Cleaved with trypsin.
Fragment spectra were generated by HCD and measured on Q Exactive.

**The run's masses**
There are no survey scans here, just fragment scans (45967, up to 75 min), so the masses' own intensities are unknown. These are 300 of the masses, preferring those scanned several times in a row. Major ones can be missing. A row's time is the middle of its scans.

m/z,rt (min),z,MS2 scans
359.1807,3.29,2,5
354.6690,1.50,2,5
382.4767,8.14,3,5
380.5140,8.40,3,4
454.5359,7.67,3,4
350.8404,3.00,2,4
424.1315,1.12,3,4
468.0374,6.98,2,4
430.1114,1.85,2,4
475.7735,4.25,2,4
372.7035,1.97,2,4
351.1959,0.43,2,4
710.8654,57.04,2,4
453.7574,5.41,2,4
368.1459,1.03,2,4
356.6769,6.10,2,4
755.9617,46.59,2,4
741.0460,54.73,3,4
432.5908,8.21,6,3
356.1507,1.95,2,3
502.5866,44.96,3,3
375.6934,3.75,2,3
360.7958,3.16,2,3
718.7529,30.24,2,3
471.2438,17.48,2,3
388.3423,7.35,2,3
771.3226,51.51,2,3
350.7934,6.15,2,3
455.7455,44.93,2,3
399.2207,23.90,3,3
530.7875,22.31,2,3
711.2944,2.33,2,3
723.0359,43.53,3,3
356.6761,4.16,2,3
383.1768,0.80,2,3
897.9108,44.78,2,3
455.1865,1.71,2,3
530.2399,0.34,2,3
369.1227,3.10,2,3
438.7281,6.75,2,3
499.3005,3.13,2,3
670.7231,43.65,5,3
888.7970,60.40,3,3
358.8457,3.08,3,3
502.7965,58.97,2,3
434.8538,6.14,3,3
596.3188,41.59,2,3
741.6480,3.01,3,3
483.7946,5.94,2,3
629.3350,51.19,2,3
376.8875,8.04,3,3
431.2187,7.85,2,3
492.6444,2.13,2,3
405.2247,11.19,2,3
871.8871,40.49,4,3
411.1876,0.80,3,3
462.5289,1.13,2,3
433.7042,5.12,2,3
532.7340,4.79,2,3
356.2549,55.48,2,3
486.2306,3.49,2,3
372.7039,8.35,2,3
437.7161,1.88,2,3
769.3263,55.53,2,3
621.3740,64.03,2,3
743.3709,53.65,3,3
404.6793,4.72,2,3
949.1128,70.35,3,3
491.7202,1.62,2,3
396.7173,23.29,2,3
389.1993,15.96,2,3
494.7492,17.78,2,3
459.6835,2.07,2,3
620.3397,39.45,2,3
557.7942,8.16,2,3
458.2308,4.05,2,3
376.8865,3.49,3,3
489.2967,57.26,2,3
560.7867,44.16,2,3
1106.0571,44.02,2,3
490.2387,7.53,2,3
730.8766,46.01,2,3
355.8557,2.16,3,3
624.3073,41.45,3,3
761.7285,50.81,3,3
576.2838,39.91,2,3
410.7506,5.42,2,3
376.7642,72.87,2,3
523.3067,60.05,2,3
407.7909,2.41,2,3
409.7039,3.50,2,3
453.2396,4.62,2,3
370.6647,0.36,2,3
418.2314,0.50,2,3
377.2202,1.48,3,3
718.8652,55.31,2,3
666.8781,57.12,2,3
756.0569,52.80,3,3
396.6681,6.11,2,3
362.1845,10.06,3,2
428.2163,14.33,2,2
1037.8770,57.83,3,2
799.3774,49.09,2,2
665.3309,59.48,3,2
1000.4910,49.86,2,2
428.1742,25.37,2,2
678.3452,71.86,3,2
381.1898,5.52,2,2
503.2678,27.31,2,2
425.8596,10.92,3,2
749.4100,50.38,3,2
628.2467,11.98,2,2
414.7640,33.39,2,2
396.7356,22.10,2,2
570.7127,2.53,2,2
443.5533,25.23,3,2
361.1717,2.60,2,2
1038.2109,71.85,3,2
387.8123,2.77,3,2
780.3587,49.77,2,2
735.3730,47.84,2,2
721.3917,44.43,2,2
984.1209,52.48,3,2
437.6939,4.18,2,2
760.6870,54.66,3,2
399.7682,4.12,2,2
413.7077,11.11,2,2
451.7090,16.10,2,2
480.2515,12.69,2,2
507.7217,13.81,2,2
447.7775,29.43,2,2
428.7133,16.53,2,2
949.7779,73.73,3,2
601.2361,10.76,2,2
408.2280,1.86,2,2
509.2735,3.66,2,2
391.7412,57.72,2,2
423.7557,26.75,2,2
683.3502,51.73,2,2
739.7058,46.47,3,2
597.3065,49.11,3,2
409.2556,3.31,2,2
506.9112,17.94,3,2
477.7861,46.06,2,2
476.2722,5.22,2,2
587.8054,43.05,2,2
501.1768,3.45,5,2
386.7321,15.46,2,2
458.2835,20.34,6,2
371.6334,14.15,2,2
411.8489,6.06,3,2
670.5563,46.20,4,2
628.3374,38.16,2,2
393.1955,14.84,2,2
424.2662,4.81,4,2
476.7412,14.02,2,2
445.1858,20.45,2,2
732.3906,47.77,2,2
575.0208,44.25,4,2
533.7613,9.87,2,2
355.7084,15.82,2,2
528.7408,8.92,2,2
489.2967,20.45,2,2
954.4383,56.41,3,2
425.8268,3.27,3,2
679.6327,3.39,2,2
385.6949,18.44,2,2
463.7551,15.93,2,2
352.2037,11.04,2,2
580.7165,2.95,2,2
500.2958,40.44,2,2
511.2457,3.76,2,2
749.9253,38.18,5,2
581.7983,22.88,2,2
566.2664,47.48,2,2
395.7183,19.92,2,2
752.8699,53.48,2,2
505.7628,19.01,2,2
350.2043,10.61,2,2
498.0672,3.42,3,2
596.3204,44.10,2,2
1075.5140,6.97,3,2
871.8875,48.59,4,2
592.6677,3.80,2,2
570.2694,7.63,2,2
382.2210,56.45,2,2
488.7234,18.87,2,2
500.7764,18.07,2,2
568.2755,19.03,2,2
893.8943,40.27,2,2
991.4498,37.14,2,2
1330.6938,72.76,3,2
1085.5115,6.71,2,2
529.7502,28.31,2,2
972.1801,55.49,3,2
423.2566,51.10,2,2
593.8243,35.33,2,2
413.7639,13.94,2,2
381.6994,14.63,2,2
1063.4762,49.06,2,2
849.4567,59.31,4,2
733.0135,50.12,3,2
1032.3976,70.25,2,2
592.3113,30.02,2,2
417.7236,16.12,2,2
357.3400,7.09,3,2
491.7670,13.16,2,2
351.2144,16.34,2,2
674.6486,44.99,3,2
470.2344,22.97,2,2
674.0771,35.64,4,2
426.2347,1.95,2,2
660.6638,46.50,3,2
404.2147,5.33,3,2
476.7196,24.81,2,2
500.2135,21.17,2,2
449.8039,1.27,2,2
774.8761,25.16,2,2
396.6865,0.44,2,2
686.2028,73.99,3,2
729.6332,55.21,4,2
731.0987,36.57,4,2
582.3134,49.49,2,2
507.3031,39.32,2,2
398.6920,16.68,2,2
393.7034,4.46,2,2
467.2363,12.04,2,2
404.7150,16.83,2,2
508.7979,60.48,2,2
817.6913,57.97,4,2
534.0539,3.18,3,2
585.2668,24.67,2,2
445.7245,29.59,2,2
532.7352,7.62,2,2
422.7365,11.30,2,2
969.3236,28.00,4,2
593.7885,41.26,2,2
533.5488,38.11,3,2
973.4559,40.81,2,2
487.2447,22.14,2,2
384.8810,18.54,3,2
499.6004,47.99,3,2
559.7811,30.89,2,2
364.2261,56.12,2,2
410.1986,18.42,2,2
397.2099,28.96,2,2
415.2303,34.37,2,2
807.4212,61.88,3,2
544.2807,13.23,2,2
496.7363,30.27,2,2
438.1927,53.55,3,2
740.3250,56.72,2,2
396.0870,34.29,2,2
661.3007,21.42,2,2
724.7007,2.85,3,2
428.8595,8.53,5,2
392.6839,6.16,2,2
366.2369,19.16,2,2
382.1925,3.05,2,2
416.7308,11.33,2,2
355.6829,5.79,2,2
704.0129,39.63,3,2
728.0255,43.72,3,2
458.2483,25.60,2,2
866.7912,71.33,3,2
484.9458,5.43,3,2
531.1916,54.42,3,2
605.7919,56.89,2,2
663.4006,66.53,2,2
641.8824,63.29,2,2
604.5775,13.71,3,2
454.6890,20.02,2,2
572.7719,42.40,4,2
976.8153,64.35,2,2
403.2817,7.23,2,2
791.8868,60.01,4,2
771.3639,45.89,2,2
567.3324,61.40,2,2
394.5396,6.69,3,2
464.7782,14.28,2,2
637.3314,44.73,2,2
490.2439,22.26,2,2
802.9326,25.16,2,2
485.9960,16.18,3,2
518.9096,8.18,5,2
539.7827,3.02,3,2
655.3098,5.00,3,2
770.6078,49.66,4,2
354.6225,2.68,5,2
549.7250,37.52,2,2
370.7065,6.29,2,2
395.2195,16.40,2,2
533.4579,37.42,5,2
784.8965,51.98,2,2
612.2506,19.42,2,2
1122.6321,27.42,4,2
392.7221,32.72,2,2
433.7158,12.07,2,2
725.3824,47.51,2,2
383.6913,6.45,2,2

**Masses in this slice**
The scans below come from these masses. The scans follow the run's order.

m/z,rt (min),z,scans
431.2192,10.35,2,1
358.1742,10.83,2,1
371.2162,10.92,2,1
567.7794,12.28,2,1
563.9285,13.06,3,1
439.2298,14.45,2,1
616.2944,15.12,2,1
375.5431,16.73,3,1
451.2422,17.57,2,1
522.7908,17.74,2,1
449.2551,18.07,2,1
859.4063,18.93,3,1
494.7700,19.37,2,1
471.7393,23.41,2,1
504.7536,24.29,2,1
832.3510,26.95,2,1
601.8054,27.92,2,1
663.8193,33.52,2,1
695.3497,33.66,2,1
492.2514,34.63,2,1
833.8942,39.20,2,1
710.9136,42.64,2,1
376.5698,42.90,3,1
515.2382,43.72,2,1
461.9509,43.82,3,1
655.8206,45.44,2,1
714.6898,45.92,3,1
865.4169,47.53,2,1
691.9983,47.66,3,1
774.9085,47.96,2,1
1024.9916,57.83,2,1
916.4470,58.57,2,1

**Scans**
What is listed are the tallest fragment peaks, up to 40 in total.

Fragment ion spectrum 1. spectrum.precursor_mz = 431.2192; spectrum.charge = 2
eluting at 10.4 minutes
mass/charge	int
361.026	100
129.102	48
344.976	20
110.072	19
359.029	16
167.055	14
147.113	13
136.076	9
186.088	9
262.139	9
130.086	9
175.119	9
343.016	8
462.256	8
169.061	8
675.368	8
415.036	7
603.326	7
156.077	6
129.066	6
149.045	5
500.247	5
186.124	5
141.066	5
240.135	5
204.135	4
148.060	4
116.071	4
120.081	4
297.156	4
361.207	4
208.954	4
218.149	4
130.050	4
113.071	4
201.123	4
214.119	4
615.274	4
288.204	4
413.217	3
Peptide matches: {"ESDAQLAK": "weak"}
Assignments:
- y1-H2O+, 129.10
- y1+, 147.11
- y1-NH3+, 130.09
- y2+, 218.15
- y2-NH3+, 201.12

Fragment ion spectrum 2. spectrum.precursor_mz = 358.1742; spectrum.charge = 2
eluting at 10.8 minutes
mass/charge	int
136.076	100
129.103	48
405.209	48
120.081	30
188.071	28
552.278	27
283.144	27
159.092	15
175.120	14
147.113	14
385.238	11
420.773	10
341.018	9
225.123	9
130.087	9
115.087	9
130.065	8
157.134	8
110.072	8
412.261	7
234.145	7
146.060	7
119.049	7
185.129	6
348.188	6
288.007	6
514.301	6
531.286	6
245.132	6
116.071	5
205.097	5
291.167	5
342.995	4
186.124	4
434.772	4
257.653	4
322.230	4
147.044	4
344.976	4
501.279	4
Peptide matches: {"YFGGGSK": "very strong"}
Assignments:
- Imm-Y, 136.08
- y1-H2O+, 129.10
- y5+, 405.21
- Imm-F, 120.08
- y6+, 552.28
- a2+, 283.14
- y1+, 147.11
- y1-NH3+, 130.09
- y2+, 234.15
- y4+, 348.19
- FG internal, 205.10
- y3+, 291.17

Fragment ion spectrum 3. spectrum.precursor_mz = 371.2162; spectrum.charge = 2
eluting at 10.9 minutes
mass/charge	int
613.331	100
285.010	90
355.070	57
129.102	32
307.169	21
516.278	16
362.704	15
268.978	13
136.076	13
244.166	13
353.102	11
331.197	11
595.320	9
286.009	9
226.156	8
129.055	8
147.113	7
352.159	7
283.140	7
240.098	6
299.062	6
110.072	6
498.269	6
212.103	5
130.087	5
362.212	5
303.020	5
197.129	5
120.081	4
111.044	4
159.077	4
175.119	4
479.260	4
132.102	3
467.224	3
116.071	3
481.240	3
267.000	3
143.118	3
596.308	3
Peptide matches: {"KPGQSPK": "moderate"}
Assignments:
- y6+, 613.33
- y1-H2O+, 129.10
- y6++, 307.17
- y5+, 516.28
- p-NH3++, 362.70
- y2+, 244.17
- y3+, 331.20
- b6+, 595.32
- b2+, 226.16
- y1+, 147.11
- PGQ internal, 283.14
- b5+, 498.27
- y1-NH3+, 130.09
- p-H2O++, 362.21
- PGQSP internal, 467.22
- b5-NH3+, 481.24
- y6-NH3+, 596.31

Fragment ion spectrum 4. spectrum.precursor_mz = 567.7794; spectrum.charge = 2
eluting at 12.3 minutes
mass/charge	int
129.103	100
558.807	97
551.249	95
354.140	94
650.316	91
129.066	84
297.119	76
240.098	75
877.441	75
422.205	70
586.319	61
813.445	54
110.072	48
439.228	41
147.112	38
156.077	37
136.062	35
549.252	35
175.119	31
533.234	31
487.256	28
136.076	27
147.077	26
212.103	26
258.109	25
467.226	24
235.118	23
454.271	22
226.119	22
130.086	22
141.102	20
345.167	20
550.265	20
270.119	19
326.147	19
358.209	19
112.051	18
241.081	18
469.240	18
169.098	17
Peptide matches: {"EQGGLVEM(ox)QK": "very strong"}
Assignments:
- y1-H2O+, 129.10
- y4+, 551.25
- b4-H2O+, 354.14
- y5+, 650.32
- b3-H2O+, 297.12
- b2-H2O+, 240.10
- y8+, 877.44
- y3+, 422.21
- y5-CH4SO+, 586.32
- y8-CH4SO+, 813.45
- y8++, 439.23
- y1+, 147.11
- y4-H2O+, 533.23
- b2+, 258.11
- b5-H2O+, 467.23
- y1-NH3+, 130.09
- y3-CH4SO+, 358.21
- b2-NH3+, 241.08

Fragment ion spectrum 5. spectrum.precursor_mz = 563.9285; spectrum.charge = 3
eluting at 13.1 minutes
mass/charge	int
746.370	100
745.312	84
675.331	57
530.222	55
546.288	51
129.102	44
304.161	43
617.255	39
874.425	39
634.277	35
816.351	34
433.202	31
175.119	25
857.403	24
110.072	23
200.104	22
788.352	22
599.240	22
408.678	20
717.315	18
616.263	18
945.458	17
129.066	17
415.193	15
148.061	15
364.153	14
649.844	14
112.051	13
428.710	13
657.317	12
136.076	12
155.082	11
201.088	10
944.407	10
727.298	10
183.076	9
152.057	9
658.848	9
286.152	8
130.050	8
Peptide matches: {"REEDSQAQAEIEER": "very strong"}
Assignments:
- y6+, 746.37
- b6+, 745.31
- y5+, 675.33
- b4+, 530.22
- y4+, 546.29
- y2+, 304.16
- b5+, 617.26
- y7+, 874.43
- b7+, 816.35
- y3+, 433.20
- y1+, 175.12
- y7-NH3+, 857.40
- QA internal, 200.10
- a7+, 788.35
- b5-H2O+, 599.24
- b7++, 408.68
- a6+, 717.32
- y8+, 945.46
- b3+, 415.19
- b6-H2O++, 364.15
- y7-H2O++, 428.71
- y5-H2O+, 657.32
- AE internal, 201.09
- b8+, 944.41
- b6-H2O+, 727.30
- AE-H2O internal, 183.08
- b2+, 286.15

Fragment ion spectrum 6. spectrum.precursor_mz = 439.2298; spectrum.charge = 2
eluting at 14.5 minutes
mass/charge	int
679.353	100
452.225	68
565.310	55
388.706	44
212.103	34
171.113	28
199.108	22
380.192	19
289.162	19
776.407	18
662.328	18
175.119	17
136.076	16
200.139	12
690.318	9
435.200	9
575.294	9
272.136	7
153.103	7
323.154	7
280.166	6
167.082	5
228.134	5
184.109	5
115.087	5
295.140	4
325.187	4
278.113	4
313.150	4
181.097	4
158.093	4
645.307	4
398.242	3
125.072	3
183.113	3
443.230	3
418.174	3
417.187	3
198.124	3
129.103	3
Peptide matches: {"TPNIYNR": "very strong"}
Assignments:
- y5+, 679.35
- y3+, 452.23
- y4+, 565.31
- y6++, 388.71
- PN internal, 212.10
- a2+, 171.11
- b2+, 199.11
- y6-NH3++, 380.19
- y2+, 289.16
- y6+, 776.41
- y5-NH3+, 662.33
- y1+, 175.12
- Imm-Y, 136.08
- NI-CO internal, 200.14
- y3-NH3+, 435.20
- y2-NH3+, 272.14
- NI internal, 228.13
- PN-CO internal, 184.11
- b3-H2O+, 295.14
- PNI internal, 325.19
- YN internal, 278.11
- b3+, 313.15
- b2-H2O+, 181.10
- y1-NH3+, 158.09

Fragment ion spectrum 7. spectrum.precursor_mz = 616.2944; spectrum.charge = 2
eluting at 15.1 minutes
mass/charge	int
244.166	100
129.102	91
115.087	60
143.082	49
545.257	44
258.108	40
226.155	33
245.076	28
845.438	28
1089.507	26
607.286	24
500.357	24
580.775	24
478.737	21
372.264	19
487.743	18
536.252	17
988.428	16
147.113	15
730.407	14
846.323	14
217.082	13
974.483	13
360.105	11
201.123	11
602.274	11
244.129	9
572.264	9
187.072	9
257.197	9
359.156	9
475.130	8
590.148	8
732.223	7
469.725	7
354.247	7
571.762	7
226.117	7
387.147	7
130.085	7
Peptide matches: {"AADEDDDKKPK": "very strong"}
Assignments:
- y2+, 244.17
- y1-H2O+, 129.10
- a2+, 115.09
- b2+, 143.08
- y9++, 545.26
- b3+, 258.11
- y2-H2O+, 226.16
- DE internal, 245.08
- y7+, 845.44
- y9+, 1089.51
- p-H2O++, 607.29
- y4+, 500.36
- y10++, 580.78
- y8-H2O++, 478.74
- y3+, 372.26
- y8++, 487.74
- y9-H2O++, 536.25
- b9+, 988.43
- y1+, 147.11
- y6+, 730.41
- DE-CO internal, 217.08
- y8+, 974.48
- DED internal, 360.11
- DK internal, 244.13
- y10-NH3++, 572.26
- AD internal, 187.07
- KK internal, 257.20
- a4+, 359.16
- DEDD internal, 475.13
- y3-H2O+, 354.25
- b4+, 387.15
- y1-NH3+, 130.09

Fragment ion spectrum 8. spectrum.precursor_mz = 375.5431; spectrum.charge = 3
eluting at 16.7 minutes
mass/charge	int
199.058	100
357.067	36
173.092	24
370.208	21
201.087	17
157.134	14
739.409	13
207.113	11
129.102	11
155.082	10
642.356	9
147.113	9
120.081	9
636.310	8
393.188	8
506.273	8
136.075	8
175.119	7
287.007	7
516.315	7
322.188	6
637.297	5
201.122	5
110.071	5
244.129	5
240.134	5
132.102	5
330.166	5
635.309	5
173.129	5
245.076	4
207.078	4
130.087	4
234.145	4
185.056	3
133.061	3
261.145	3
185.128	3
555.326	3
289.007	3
Peptide matches: {"AEALPSAHISK as its M+1 isotope": "very strong"}
Assignments:
- a2+, 173.09
- y7++, 370.21
- b2+, 201.09
- y7+, 739.41
- y1-H2O+, 129.10
- y6+, 642.36
- y1+, 147.11
- PSAH internal, 393.19
- PSAHI internal, 506.27
- AHI internal, 322.19
- Imm-H, 110.07
- a3+, 244.13
- y1-NH3+, 130.09
- y2+, 234.15
- y5+, 555.33

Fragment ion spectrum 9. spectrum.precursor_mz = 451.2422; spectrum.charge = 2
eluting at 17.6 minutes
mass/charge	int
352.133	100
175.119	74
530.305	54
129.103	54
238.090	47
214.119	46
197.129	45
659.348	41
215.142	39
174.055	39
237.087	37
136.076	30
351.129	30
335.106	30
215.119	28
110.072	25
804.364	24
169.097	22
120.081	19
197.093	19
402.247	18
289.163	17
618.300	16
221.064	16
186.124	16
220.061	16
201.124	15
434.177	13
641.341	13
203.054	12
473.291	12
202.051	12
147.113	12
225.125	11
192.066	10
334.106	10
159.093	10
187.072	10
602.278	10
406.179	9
Peptide matches: {"ELEGALNR": "strong", "EIEQINR": "very weak"}
Assignments for the first candidate:
- y1+, 175.12
- y5+, 530.31
- y6+, 659.35
- a2+, 215.14
- y3+, 402.25
- y2+, 289.16
- y6-H2O+, 641.34
- b2-H2O+, 225.13

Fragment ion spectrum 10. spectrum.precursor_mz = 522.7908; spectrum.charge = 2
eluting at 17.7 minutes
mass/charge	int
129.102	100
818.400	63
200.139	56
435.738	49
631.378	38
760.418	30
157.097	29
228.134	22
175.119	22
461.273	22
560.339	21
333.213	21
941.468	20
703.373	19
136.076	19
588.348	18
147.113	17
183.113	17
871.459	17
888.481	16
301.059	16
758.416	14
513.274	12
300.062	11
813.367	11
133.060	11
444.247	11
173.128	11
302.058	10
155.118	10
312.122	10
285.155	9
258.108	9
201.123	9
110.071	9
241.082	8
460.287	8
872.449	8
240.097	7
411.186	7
Peptide matches: {"GVQEAVQSVK": "very strong"}
Assignments:
- a2+, 129.10
- y8-H2O++, 435.74
- y6+, 631.38
- y7+, 760.42
- b2+, 157.10
- y4+, 461.27
- y5+, 560.34
- y3+, 333.21
- y1+, 147.11
- y8-NH3+, 871.46
- y8+, 888.48
- y4-NH3+, 444.25
- b3+, 285.16
- QE internal, 258.11
- QE-H2O internal, 240.10
Apparently also in the isolation window: NLDDQTIAR/2 at m/z 523.27, with y1+ 175.12, b2+ 228.13, y4+ 460.29, y5+ 588.35, y6+ 703.37, y7+ 818.40

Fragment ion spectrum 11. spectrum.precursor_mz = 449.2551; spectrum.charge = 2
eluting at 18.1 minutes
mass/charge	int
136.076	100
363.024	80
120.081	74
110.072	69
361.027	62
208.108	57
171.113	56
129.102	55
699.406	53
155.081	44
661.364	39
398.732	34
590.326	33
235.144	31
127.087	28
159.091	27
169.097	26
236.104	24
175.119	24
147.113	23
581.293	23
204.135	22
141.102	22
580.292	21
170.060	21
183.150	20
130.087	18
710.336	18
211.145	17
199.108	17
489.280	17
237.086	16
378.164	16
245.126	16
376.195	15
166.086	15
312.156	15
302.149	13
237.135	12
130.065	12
Peptide matches: {"TPPVDLQK": "strong"}
Assignments:
- a2+, 171.11
- y1-H2O+, 129.10
- y6+, 699.41
- y7++, 398.73
- y1+, 147.11
- y1-NH3+, 130.09
- b2+, 199.11

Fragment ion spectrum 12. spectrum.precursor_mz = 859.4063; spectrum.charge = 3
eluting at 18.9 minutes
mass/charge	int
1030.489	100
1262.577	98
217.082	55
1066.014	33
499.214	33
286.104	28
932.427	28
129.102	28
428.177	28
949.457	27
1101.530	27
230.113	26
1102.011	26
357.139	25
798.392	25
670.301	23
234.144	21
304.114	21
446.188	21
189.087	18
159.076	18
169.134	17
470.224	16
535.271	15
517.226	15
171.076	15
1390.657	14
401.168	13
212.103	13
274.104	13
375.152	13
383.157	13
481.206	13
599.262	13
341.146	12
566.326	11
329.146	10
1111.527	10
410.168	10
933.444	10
Peptide matches: {"TDSAAAPVSADEAKPSEPTSETAESK": "strong"}
Assignments:
- y20++, 1030.49
- y12+, 1262.58
- b2+, 217.08
- y21++, 1066.01
- b6-H2O+, 499.21
- b3-H2O+, 286.10
- y18++, 932.43
- y1-H2O+, 129.10
- b5-H2O+, 428.18
- y9+, 949.46
- y22++, 1101.53
- SAA internal, 230.11
- b4-H2O+, 357.14
- y2+, 234.14
- b3+, 304.11
- b5+, 446.19
- a2+, 189.09
- SA internal, 159.08
- PVSAD internal, 470.22
- y5+, 535.27
- b6+, 517.23
- y13+, 1390.66
- SAA-H2O internal, 212.10
- DSA internal, 274.10
- b4+, 375.15

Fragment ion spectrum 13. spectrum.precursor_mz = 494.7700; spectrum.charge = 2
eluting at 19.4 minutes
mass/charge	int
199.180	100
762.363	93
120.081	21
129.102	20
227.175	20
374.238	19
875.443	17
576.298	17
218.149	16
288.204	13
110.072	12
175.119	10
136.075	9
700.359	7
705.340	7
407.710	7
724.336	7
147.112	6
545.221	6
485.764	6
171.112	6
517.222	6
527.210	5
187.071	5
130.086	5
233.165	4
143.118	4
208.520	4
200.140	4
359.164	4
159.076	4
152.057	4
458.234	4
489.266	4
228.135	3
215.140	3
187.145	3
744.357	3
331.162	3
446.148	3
Peptide matches: {"LLGESDGVAK": "very strong"}
Assignments:
- a2+, 199.18
- y8+, 762.36
- y1-H2O+, 129.10
- b2+, 227.18
- y4+, 374.24
- y9+, 875.44
- y6+, 576.30
- y2+, 218.15
- y7+, 705.34
- y1+, 147.11
- p-H2O++, 485.76
- LG internal, 171.11
- GE internal, 187.07
- y1-NH3+, 130.09
- LG-CO internal, 143.12
- y2-H2O+, 200.14
- GE-CO internal, 159.08
- y5+, 489.27
- GVA internal, 228.14
- y8-H2O+, 744.36

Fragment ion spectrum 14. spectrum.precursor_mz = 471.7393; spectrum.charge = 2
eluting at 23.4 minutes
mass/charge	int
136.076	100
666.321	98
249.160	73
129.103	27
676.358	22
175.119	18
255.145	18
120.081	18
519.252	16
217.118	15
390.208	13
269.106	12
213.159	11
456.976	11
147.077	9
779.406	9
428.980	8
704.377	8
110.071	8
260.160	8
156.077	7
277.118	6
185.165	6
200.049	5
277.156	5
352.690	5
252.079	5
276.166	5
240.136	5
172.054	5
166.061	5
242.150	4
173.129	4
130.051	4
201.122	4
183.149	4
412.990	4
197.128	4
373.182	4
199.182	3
Peptide matches: {"YIFENTR": "very strong"}
Assignments:
- Imm-Y, 136.08
- y5+, 666.32
- a2+, 249.16
- y1+, 175.12
- Imm-F, 120.08
- y4+, 519.25
- y3+, 390.21
- y6+, 779.41
- FE internal, 277.12
- b2+, 277.16
- y2+, 276.17
- y3-NH3+, 373.18

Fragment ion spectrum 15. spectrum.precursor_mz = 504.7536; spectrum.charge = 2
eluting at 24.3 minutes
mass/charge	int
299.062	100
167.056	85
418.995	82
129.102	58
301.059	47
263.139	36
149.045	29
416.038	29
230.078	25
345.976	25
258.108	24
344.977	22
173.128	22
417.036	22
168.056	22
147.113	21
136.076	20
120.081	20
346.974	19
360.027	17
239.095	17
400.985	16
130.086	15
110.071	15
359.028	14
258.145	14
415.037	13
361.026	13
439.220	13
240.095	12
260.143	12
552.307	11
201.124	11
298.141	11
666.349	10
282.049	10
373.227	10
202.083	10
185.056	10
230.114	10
Peptide matches: {"DNLNLYEK": "strong"}
Assignments:
- y1-H2O+, 129.10
- b2+, 230.08
- y1+, 147.11
- Imm-Y, 136.08
- y1-NH3+, 130.09
- y2-H2O+, 258.15
- y3+, 439.22
- y4+, 552.31
- y5+, 666.35
- a2+, 202.08

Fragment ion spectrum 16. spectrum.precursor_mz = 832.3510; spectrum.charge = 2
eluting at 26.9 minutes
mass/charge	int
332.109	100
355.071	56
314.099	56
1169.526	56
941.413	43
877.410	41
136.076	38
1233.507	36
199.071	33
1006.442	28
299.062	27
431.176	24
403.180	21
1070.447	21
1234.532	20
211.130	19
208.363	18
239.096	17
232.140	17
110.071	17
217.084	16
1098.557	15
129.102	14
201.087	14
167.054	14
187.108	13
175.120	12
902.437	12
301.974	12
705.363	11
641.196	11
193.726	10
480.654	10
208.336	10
Peptide matches: {"DTDVYEGDYQM(ox)VGR": "very strong"}
Assignments:
- b3+, 332.11
- b3-H2O+, 314.10
- y10-CH4SO+, 1169.53
- y8+, 941.41
- y8-CH4SO+, 877.41
- Imm-Y, 136.08
- y10+, 1233.51
- b2-H2O+, 199.07
- b4+, 431.18
- a4+, 403.18
- y9+, 1070.45
- y2+, 232.14
- b2+, 217.08
- y1+, 175.12
- y6-CH4SO+, 705.36

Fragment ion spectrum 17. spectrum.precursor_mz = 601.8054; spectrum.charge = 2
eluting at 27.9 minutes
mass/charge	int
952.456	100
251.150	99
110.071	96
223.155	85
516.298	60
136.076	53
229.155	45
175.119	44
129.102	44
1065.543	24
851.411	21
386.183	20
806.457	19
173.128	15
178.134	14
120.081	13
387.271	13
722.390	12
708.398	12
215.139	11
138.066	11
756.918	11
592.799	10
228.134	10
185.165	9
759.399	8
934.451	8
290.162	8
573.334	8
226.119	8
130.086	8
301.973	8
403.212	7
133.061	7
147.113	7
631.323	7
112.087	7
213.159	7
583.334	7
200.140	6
Peptide matches: {"HLTGYDLPMR": "very strong"}
Assignments:
- y8+, 952.46
- b2+, 251.15
- Imm-H, 110.07
- a2+, 223.16
- y4+, 516.30
- Imm-Y, 136.08
- y1+, 175.12
- y9+, 1065.54
- y7+, 851.41
- y3-NH3+, 386.18
- LT internal, 215.14
- p-H2O++, 592.80
- y8-H2O+, 934.45
- y3+, 403.21
- y5+, 631.32
- Imm-R-NH3, 112.09

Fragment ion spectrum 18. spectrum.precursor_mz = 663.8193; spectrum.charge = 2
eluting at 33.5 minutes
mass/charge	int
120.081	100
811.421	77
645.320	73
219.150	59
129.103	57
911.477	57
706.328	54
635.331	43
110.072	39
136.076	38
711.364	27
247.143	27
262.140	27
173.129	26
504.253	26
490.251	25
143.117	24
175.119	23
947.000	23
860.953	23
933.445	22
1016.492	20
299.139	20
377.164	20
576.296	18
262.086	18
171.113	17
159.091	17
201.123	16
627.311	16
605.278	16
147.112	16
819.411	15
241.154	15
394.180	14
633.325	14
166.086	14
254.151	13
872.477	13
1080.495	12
Peptide matches: {"FVM(ox)NITDIDDK": "very strong"}
Assignments:
- Imm-F, 120.08
- a2+, 219.15
- y1-H2O+, 129.10
- y6+, 706.33
- b2+, 247.14
- y2+, 262.14
- y4+, 490.25
- y8+, 933.45
- y9-CH4SO+, 1016.49
- y3+, 377.16
- y5+, 605.28
- y1+, 147.11
- y7+, 819.41
- b3+, 394.18
- y9+, 1080.50

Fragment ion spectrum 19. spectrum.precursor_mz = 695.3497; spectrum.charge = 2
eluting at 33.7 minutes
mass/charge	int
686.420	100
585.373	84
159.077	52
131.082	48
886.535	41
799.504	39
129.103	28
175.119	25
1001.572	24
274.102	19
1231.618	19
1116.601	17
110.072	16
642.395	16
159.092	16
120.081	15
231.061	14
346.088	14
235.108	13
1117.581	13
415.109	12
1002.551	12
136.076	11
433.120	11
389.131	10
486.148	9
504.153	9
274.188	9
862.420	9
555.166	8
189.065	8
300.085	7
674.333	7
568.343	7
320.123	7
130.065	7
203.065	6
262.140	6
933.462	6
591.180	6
Peptide matches: {"SADDDSITPTLVR": "very strong"}
Assignments:
- y6+, 686.42
- y5+, 585.37
- b2+, 159.08
- a2+, 131.08
- y8+, 886.54
- y7+, 799.50
- y1+, 175.12
- y9+, 1001.57
- b3+, 274.10
- y11+, 1231.62
- y10+, 1116.60
- DD internal, 231.06
- DDD internal, 346.09
- DDDS internal, 433.12
- b4+, 389.13
- b5-H2O+, 486.15
- b5+, 504.15
- y2+, 274.19
- y5-NH3+, 568.34
- DS internal, 203.07

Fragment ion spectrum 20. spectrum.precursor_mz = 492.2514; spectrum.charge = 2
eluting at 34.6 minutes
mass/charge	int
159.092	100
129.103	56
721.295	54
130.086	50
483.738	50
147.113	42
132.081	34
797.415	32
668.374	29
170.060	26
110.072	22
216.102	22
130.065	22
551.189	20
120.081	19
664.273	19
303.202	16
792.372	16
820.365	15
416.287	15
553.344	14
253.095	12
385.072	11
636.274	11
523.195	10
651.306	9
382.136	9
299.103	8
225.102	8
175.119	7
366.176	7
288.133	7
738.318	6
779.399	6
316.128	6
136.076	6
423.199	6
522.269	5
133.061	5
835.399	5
Peptide matches: {"WEDHLGVK": "very strong"}
Assignments:
- Imm-W, 159.09
- y1-H2O+, 129.10
- y1-NH3+, 130.09
- p-NH3++, 483.74
- y1+, 147.11
- y7+, 797.42
- y6+, 668.37
- Imm-H, 110.07
- y3+, 303.20
- y4+, 416.29
- y5+, 553.34
- EDH internal, 382.14
- DHL internal, 366.18
- a2+, 288.13
- b6+, 738.32
- y7-H2O+, 779.40
- b2+, 316.13
- DHLG internal, 423.20

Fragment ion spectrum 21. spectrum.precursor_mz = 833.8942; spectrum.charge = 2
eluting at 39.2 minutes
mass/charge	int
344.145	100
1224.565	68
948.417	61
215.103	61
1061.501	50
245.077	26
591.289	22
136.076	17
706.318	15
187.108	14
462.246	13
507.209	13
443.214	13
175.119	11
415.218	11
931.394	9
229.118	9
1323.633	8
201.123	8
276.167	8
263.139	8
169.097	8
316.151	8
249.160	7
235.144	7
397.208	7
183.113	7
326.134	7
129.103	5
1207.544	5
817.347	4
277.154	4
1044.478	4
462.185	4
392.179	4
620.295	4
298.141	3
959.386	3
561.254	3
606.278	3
Peptide matches: {"VDEVYLNQDEWTR": "very strong"}
Assignments:
- b3+, 344.15
- y9+, 1224.57
- y7+, 948.42
- b2+, 215.10
- y8+, 1061.50
- DE internal, 245.08
- y4+, 591.29
- Imm-Y, 136.08
- y5+, 706.32
- a2+, 187.11
- y3+, 462.25
- DEVY internal, 507.21
- b4+, 443.21
- y1+, 175.12
- a4+, 415.22
- y7-NH3+, 931.39
- EV internal, 229.12
- y10+, 1323.63
- EV-CO internal, 201.12
- y2+, 276.17
- VY internal, 263.14
- a3+, 316.15
- YL-CO internal, 249.16
- VY-CO internal, 235.14
- b3-H2O+, 326.13
- y9-NH3+, 1207.54
- y6-NH3+, 817.35
- YL internal, 277.15
- y8-NH3+, 1044.48
- EVY internal, 392.18
- b5+, 606.28

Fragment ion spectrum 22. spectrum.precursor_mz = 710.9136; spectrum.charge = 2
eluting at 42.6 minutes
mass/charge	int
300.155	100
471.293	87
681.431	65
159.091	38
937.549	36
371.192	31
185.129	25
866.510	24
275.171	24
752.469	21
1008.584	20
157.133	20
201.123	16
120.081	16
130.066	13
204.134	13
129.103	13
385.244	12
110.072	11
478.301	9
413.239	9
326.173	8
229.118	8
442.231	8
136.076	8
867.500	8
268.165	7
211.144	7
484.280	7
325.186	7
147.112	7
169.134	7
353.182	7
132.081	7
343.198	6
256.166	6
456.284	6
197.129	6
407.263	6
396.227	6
Peptide matches: {"LADLAANAPLPVAGK": "very strong"}
Assignments:
- b3+, 300.16
- y5+, 471.29
- y7+, 681.43
- y10+, 937.55
- ADLA internal, 371.19
- b2+, 185.13
- y9+, 866.51
- y3+, 275.17
- y8+, 752.47
- y11+, 1008.58
- a2+, 157.13
- DL-CO internal, 201.12
- y2+, 204.13
- y1-H2O+, 129.10
- a4+, 385.24
- PLPVA internal, 478.30
- b4+, 413.24
- DL internal, 229.12
- PVA internal, 268.17
- PL internal, 211.14
- b5+, 484.28
- PVAG internal, 325.19
- y1+, 147.11
- PV-CO internal, 169.13
- LAA internal, 256.17
- a5+, 456.28
- PV internal, 197.13
- PLPV internal, 407.26
- NAPL internal, 396.23

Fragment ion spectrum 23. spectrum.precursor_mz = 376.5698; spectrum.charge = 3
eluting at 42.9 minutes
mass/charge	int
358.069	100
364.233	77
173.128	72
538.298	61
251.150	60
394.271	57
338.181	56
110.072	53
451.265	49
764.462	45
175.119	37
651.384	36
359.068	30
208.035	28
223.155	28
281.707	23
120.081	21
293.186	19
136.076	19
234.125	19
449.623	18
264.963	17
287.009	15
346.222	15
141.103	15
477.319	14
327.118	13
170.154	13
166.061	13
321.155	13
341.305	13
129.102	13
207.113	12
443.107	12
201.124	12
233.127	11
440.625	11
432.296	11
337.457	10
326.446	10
Peptide matches: {"LLHILSLYR": "very strong"}
Assignments:
- b3+, 364.23
- LS-CO internal, 173.13
- y4+, 538.30
- LH internal, 251.15
- y2+, 338.18
- Imm-H, 110.07
- y3+, 451.27
- y6+, 764.46
- y1+, 175.12
- y5+, 651.38
- LH-CO internal, 223.16
- Imm-Y, 136.08
- b3-H2O+, 346.22
- b4+, 477.32
- y2-NH3+, 321.16
- LS internal, 201.12

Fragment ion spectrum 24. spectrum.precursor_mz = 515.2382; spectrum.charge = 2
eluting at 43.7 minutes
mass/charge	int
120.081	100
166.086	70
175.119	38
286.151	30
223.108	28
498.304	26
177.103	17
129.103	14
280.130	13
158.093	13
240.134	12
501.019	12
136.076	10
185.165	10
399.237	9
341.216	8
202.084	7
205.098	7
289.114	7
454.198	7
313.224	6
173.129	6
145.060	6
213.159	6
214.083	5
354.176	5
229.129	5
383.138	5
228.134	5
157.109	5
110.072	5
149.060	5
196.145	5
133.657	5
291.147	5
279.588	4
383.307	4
Peptide matches: unassigned

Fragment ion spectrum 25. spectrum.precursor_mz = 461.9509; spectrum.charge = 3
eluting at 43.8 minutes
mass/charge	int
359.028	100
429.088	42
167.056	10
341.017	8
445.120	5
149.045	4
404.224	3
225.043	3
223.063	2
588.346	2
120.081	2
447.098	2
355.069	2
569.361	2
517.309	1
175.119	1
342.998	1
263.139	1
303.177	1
Peptide matches: {"KVDIIVQALTGAR": "strong"}
Assignments:
- y4+, 404.22
- y6+, 588.35
- b5+, 569.36
- y5+, 517.31
- y1+, 175.12
- y3+, 303.18

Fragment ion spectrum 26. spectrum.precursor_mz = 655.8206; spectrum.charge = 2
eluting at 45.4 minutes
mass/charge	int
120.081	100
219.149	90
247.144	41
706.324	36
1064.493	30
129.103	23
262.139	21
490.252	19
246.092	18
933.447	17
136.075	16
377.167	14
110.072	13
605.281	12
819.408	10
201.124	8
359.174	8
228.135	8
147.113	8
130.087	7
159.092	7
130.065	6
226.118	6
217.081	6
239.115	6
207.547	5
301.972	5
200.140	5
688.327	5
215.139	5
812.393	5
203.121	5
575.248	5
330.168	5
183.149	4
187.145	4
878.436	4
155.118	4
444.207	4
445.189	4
Against scan 18, this peptide measures about 16.00 Da lighter. The peaks in common include that scan's y1+, y2+, y3+, y4+, y5+, y6+, y7+ and y8+. Shifted by that mass: scan 18's y9+ to 1064.49.
Peptide matches: {"FVMNITDIDDK": "very strong"}
Assignments:
- Imm-F, 120.08
- a2+, 219.15
- b2+, 247.14
- y6+, 706.32
- y9+, 1064.49
- y1-H2O+, 129.10
- y2+, 262.14
- y4+, 490.25
- MN internal, 246.09
- y8+, 933.45
- y3+, 377.17
- y5+, 605.28
- y7+, 819.41
- MNI internal, 359.17
- NI internal, 228.14
- y1+, 147.11
- y1-NH3+, 130.09
- TD internal, 217.08
- NI-CO internal, 200.14
- IT internal, 215.14
- ITD internal, 330.17
- IT-CO internal, 187.15
- NITD internal, 444.21

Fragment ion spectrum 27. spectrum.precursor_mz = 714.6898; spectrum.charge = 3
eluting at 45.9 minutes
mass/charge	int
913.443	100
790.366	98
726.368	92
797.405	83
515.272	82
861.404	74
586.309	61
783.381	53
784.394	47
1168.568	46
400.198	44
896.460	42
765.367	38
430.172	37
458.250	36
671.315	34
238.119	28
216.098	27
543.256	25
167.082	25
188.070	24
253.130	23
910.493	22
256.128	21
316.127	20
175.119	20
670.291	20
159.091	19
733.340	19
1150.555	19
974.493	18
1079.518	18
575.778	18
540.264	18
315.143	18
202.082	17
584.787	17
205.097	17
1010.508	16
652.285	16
Peptide matches: {"YEHIQLEPSALAGM(ox)AGPWR": "very strong"}
Assignments:
- b7+, 913.44
- y7+, 790.37
- y7-CH4SO+, 726.37
- y8-CH4SO+, 797.41
- y4+, 515.27
- y8+, 861.40
- y5+, 586.31
- b6+, 784.39
- b10+, 1168.57
- b3+, 430.17
- y3+, 458.25
- b5+, 671.32
- PSA-H2O internal, 238.12
- b4+, 543.26
- y9-CH4SO+, 910.49
- PSA internal, 256.13
- y1+, 175.12
- Imm-W, 159.09
- y6+, 733.34
- b10-H2O+, 1150.56
- y9+, 974.49
- b9-H2O+, 1079.52
- b10-H2O++, 575.78
- b9-H2O++, 540.26
- b10++, 584.79

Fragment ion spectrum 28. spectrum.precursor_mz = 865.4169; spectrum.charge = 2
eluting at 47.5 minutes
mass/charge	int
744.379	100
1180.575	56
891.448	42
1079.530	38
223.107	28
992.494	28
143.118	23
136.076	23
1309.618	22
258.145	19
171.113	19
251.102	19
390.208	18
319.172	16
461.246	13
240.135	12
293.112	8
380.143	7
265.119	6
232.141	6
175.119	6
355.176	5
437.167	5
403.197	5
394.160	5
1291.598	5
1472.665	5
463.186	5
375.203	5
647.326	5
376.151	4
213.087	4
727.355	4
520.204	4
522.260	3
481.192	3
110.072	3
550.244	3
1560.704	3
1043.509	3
Peptide matches: {"GISYETSTFPWAASGR": "very strong"}
Assignments:
- y7+, 744.38
- y11+, 1180.58
- y8+, 891.45
- y10+, 1079.53
- SY-CO internal, 223.11
- y9+, 992.49
- a2+, 143.12
- Imm-Y, 136.08
- y12+, 1309.62
- b3+, 258.15
- b2+, 171.11
- SY internal, 251.10
- y4+, 390.21
- y3+, 319.17
- y5+, 461.25
- b3-H2O+, 240.14
- YE internal, 293.11
- SYE internal, 380.14
- YE-CO internal, 265.12
- y2+, 232.14
- y1+, 175.12
- PWA internal, 355.18
- b4-H2O+, 403.20
- YET internal, 394.16
- y12-H2O+, 1291.60
- y6+, 647.33
- YET-H2O internal, 376.15
- y7-NH3+, 727.36
- SYET internal, 481.19

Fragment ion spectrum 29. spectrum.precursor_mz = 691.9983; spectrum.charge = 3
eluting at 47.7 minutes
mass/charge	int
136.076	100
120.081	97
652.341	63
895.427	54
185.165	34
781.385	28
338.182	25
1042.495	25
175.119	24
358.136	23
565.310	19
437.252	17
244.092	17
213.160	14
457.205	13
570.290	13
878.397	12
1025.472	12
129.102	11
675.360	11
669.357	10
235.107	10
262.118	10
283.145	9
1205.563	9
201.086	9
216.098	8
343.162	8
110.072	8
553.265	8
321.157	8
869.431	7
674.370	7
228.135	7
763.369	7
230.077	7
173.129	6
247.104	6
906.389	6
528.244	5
Peptide matches: {"VINDQVAEYFNESQVYR": "very strong"}
Assignments:
- Imm-Y, 136.08
- Imm-F, 120.08
- y5+, 652.34
- y7+, 895.43
- a2+, 185.17
- y6+, 781.39
- y2+, 338.18
- y8+, 1042.50
- y1+, 175.12
- NDQ internal, 358.14
- y4+, 565.31
- y3+, 437.25
- DQ internal, 244.09
- b2+, 213.16
- NDQV internal, 457.21
- b5+, 570.29
- y7-NH3+, 878.40
- y8-NH3+, 1025.47
- b6+, 669.36
- FN internal, 262.12
- y9+, 1205.56
- AE internal, 201.09
- SQ internal, 216.10
- IND internal, 343.16
- b5-NH3+, 553.27
- y2-NH3+, 321.16
- b8+, 869.43
- IN internal, 228.14
- y6-H2O+, 763.37
- ND internal, 230.08

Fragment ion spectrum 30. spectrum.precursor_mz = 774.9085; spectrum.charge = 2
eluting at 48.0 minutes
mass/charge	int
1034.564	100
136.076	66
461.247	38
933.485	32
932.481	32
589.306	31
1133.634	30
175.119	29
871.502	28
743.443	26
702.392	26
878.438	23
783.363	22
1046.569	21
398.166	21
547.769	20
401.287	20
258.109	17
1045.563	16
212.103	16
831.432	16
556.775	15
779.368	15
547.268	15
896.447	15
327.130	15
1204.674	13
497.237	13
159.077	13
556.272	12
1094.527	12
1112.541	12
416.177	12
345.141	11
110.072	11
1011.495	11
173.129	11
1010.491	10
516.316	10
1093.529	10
Peptide matches: {"GTADAVYQNLDIIR": "very strong"}
Assignments:
- y8+, 1034.56
- Imm-Y, 136.08
- y9+, 1133.63
- y1+, 175.12
- y7+, 871.50
- y6+, 743.44
- b5-H2O+, 398.17
- y3+, 401.29
- ADA internal, 258.11
- b3-H2O+, 212.10
- b4-H2O+, 327.13
- y10+, 1204.67
- b6-H2O+, 497.24
- b2+, 159.08
- b5+, 416.18
- b4+, 345.14
- y4+, 516.32
Apparently also in the isolation window: RPPDSTELNTYLTELQGGATR/3 at m/z 773.72, with y5+ 461.25, y6+ 589.31, y7+ 702.39, b7+ 783.36, y8+ 831.43, b8+ 896.45, y9+ 932.48, b9+ 1010.49, y10+ 1045.56

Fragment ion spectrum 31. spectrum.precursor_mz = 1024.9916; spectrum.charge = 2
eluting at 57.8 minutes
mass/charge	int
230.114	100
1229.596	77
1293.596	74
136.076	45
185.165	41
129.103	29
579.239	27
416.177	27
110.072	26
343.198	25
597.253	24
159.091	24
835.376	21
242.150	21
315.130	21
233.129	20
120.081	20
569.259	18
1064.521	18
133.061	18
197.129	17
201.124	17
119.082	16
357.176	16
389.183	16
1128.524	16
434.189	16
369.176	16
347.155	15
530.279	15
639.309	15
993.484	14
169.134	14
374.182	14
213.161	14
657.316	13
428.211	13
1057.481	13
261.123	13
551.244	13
Peptide matches: {"TQLQDAVPM(ox)TLGQEFHAF": "strong"}
Assignments:
- b2+, 230.11
- y11-CH4SO+, 1229.60
- y11+, 1293.60
- Imm-H, 110.07
- b3+, 343.20
- y7+, 835.38
- QDA internal, 315.13
- Imm-F, 120.08
- b5-NH3+, 569.26
- LQD internal, 357.18
- b6-H2O+, 639.31
- y3+, 374.18
- b6+, 657.32
- LQDA internal, 428.21

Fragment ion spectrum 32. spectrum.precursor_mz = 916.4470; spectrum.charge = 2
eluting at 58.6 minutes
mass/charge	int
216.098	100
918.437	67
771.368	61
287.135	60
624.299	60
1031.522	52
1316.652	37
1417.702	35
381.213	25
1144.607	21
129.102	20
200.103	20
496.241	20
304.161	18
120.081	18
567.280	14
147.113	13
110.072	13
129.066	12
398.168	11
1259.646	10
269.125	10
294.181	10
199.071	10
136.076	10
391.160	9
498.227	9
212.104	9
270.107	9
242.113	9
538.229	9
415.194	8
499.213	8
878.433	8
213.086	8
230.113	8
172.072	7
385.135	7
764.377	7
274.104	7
Peptide matches: {"TNAQTGDILFFGADSFK": "very strong"}
Assignments:
- b2+, 216.10
- y8+, 918.44
- y7+, 771.37
- b3+, 287.14
- y6+, 624.30
- y9+, 1031.52
- y12+, 1316.65
- y13+, 1417.70
- y3+, 381.21
- y10+, 1144.61
- y1-H2O+, 129.10
- AQ internal, 200.10
- y4+, 496.24
- Imm-F, 120.08
- y5+, 567.28
- y1+, 147.11
- GA internal, 129.07
- b4-NH3+, 398.17
- b3-H2O+, 269.13
- y2+, 294.18
- b2-NH3+, 199.07
- FGAD internal, 391.16
- b5-H2O+, 498.23
- QT-H2O internal, 212.10
- b3-NH3+, 270.11
- b4+, 415.19
- b5-NH3+, 499.21
- QT internal, 230.11
- y14-H2O++, 764.38
- TGD internal, 274.10

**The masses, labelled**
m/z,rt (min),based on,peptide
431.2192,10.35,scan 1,ESDAQLAK (uncertain)
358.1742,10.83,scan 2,YFGGGSK
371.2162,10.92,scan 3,KPGQSPK (uncertain)
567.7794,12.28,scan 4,EQGGLVEM(ox)QK
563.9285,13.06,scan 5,REEDSQAQAEIEER
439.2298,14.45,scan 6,TPNIYNR
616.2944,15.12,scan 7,AADEDDDKKPK
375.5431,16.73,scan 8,AEALPSAHISK as its M+1 isotope
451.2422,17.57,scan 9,ELEGALNR
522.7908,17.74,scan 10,GVQEAVQSVK
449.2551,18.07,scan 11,TPPVDLQK
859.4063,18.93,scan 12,TDSAAAPVSADEAKPSEPTSETAESK
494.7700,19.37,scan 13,LLGESDGVAK
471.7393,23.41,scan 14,YIFENTR
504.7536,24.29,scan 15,DNLNLYEK
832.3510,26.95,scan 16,DTDVYEGDYQM(ox)VGR
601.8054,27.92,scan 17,HLTGYDLPMR
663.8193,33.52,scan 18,FVM(ox)NITDIDDK
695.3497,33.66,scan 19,SADDDSITPTLVR
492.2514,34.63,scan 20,WEDHLGVK
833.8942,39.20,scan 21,VDEVYLNQDEWTR
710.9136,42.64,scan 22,LADLAANAPLPVAGK
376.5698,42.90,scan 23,LLHILSLYR
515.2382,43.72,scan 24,unassigned
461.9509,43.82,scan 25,KVDIIVQALTGAR
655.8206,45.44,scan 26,FVMNITDIDDK
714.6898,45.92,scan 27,YEHIQLEPSALAGM(ox)AGPWR
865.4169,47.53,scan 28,GISYETSTFPWAASGR
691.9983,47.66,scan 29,VINDQVAEYFNESQVYR
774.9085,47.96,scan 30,GTADAVYQNLDIIR
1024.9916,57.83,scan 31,TQLQDAVPM(ox)TLGQEFHAF
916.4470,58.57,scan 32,TNAQTGDILFFGADSFK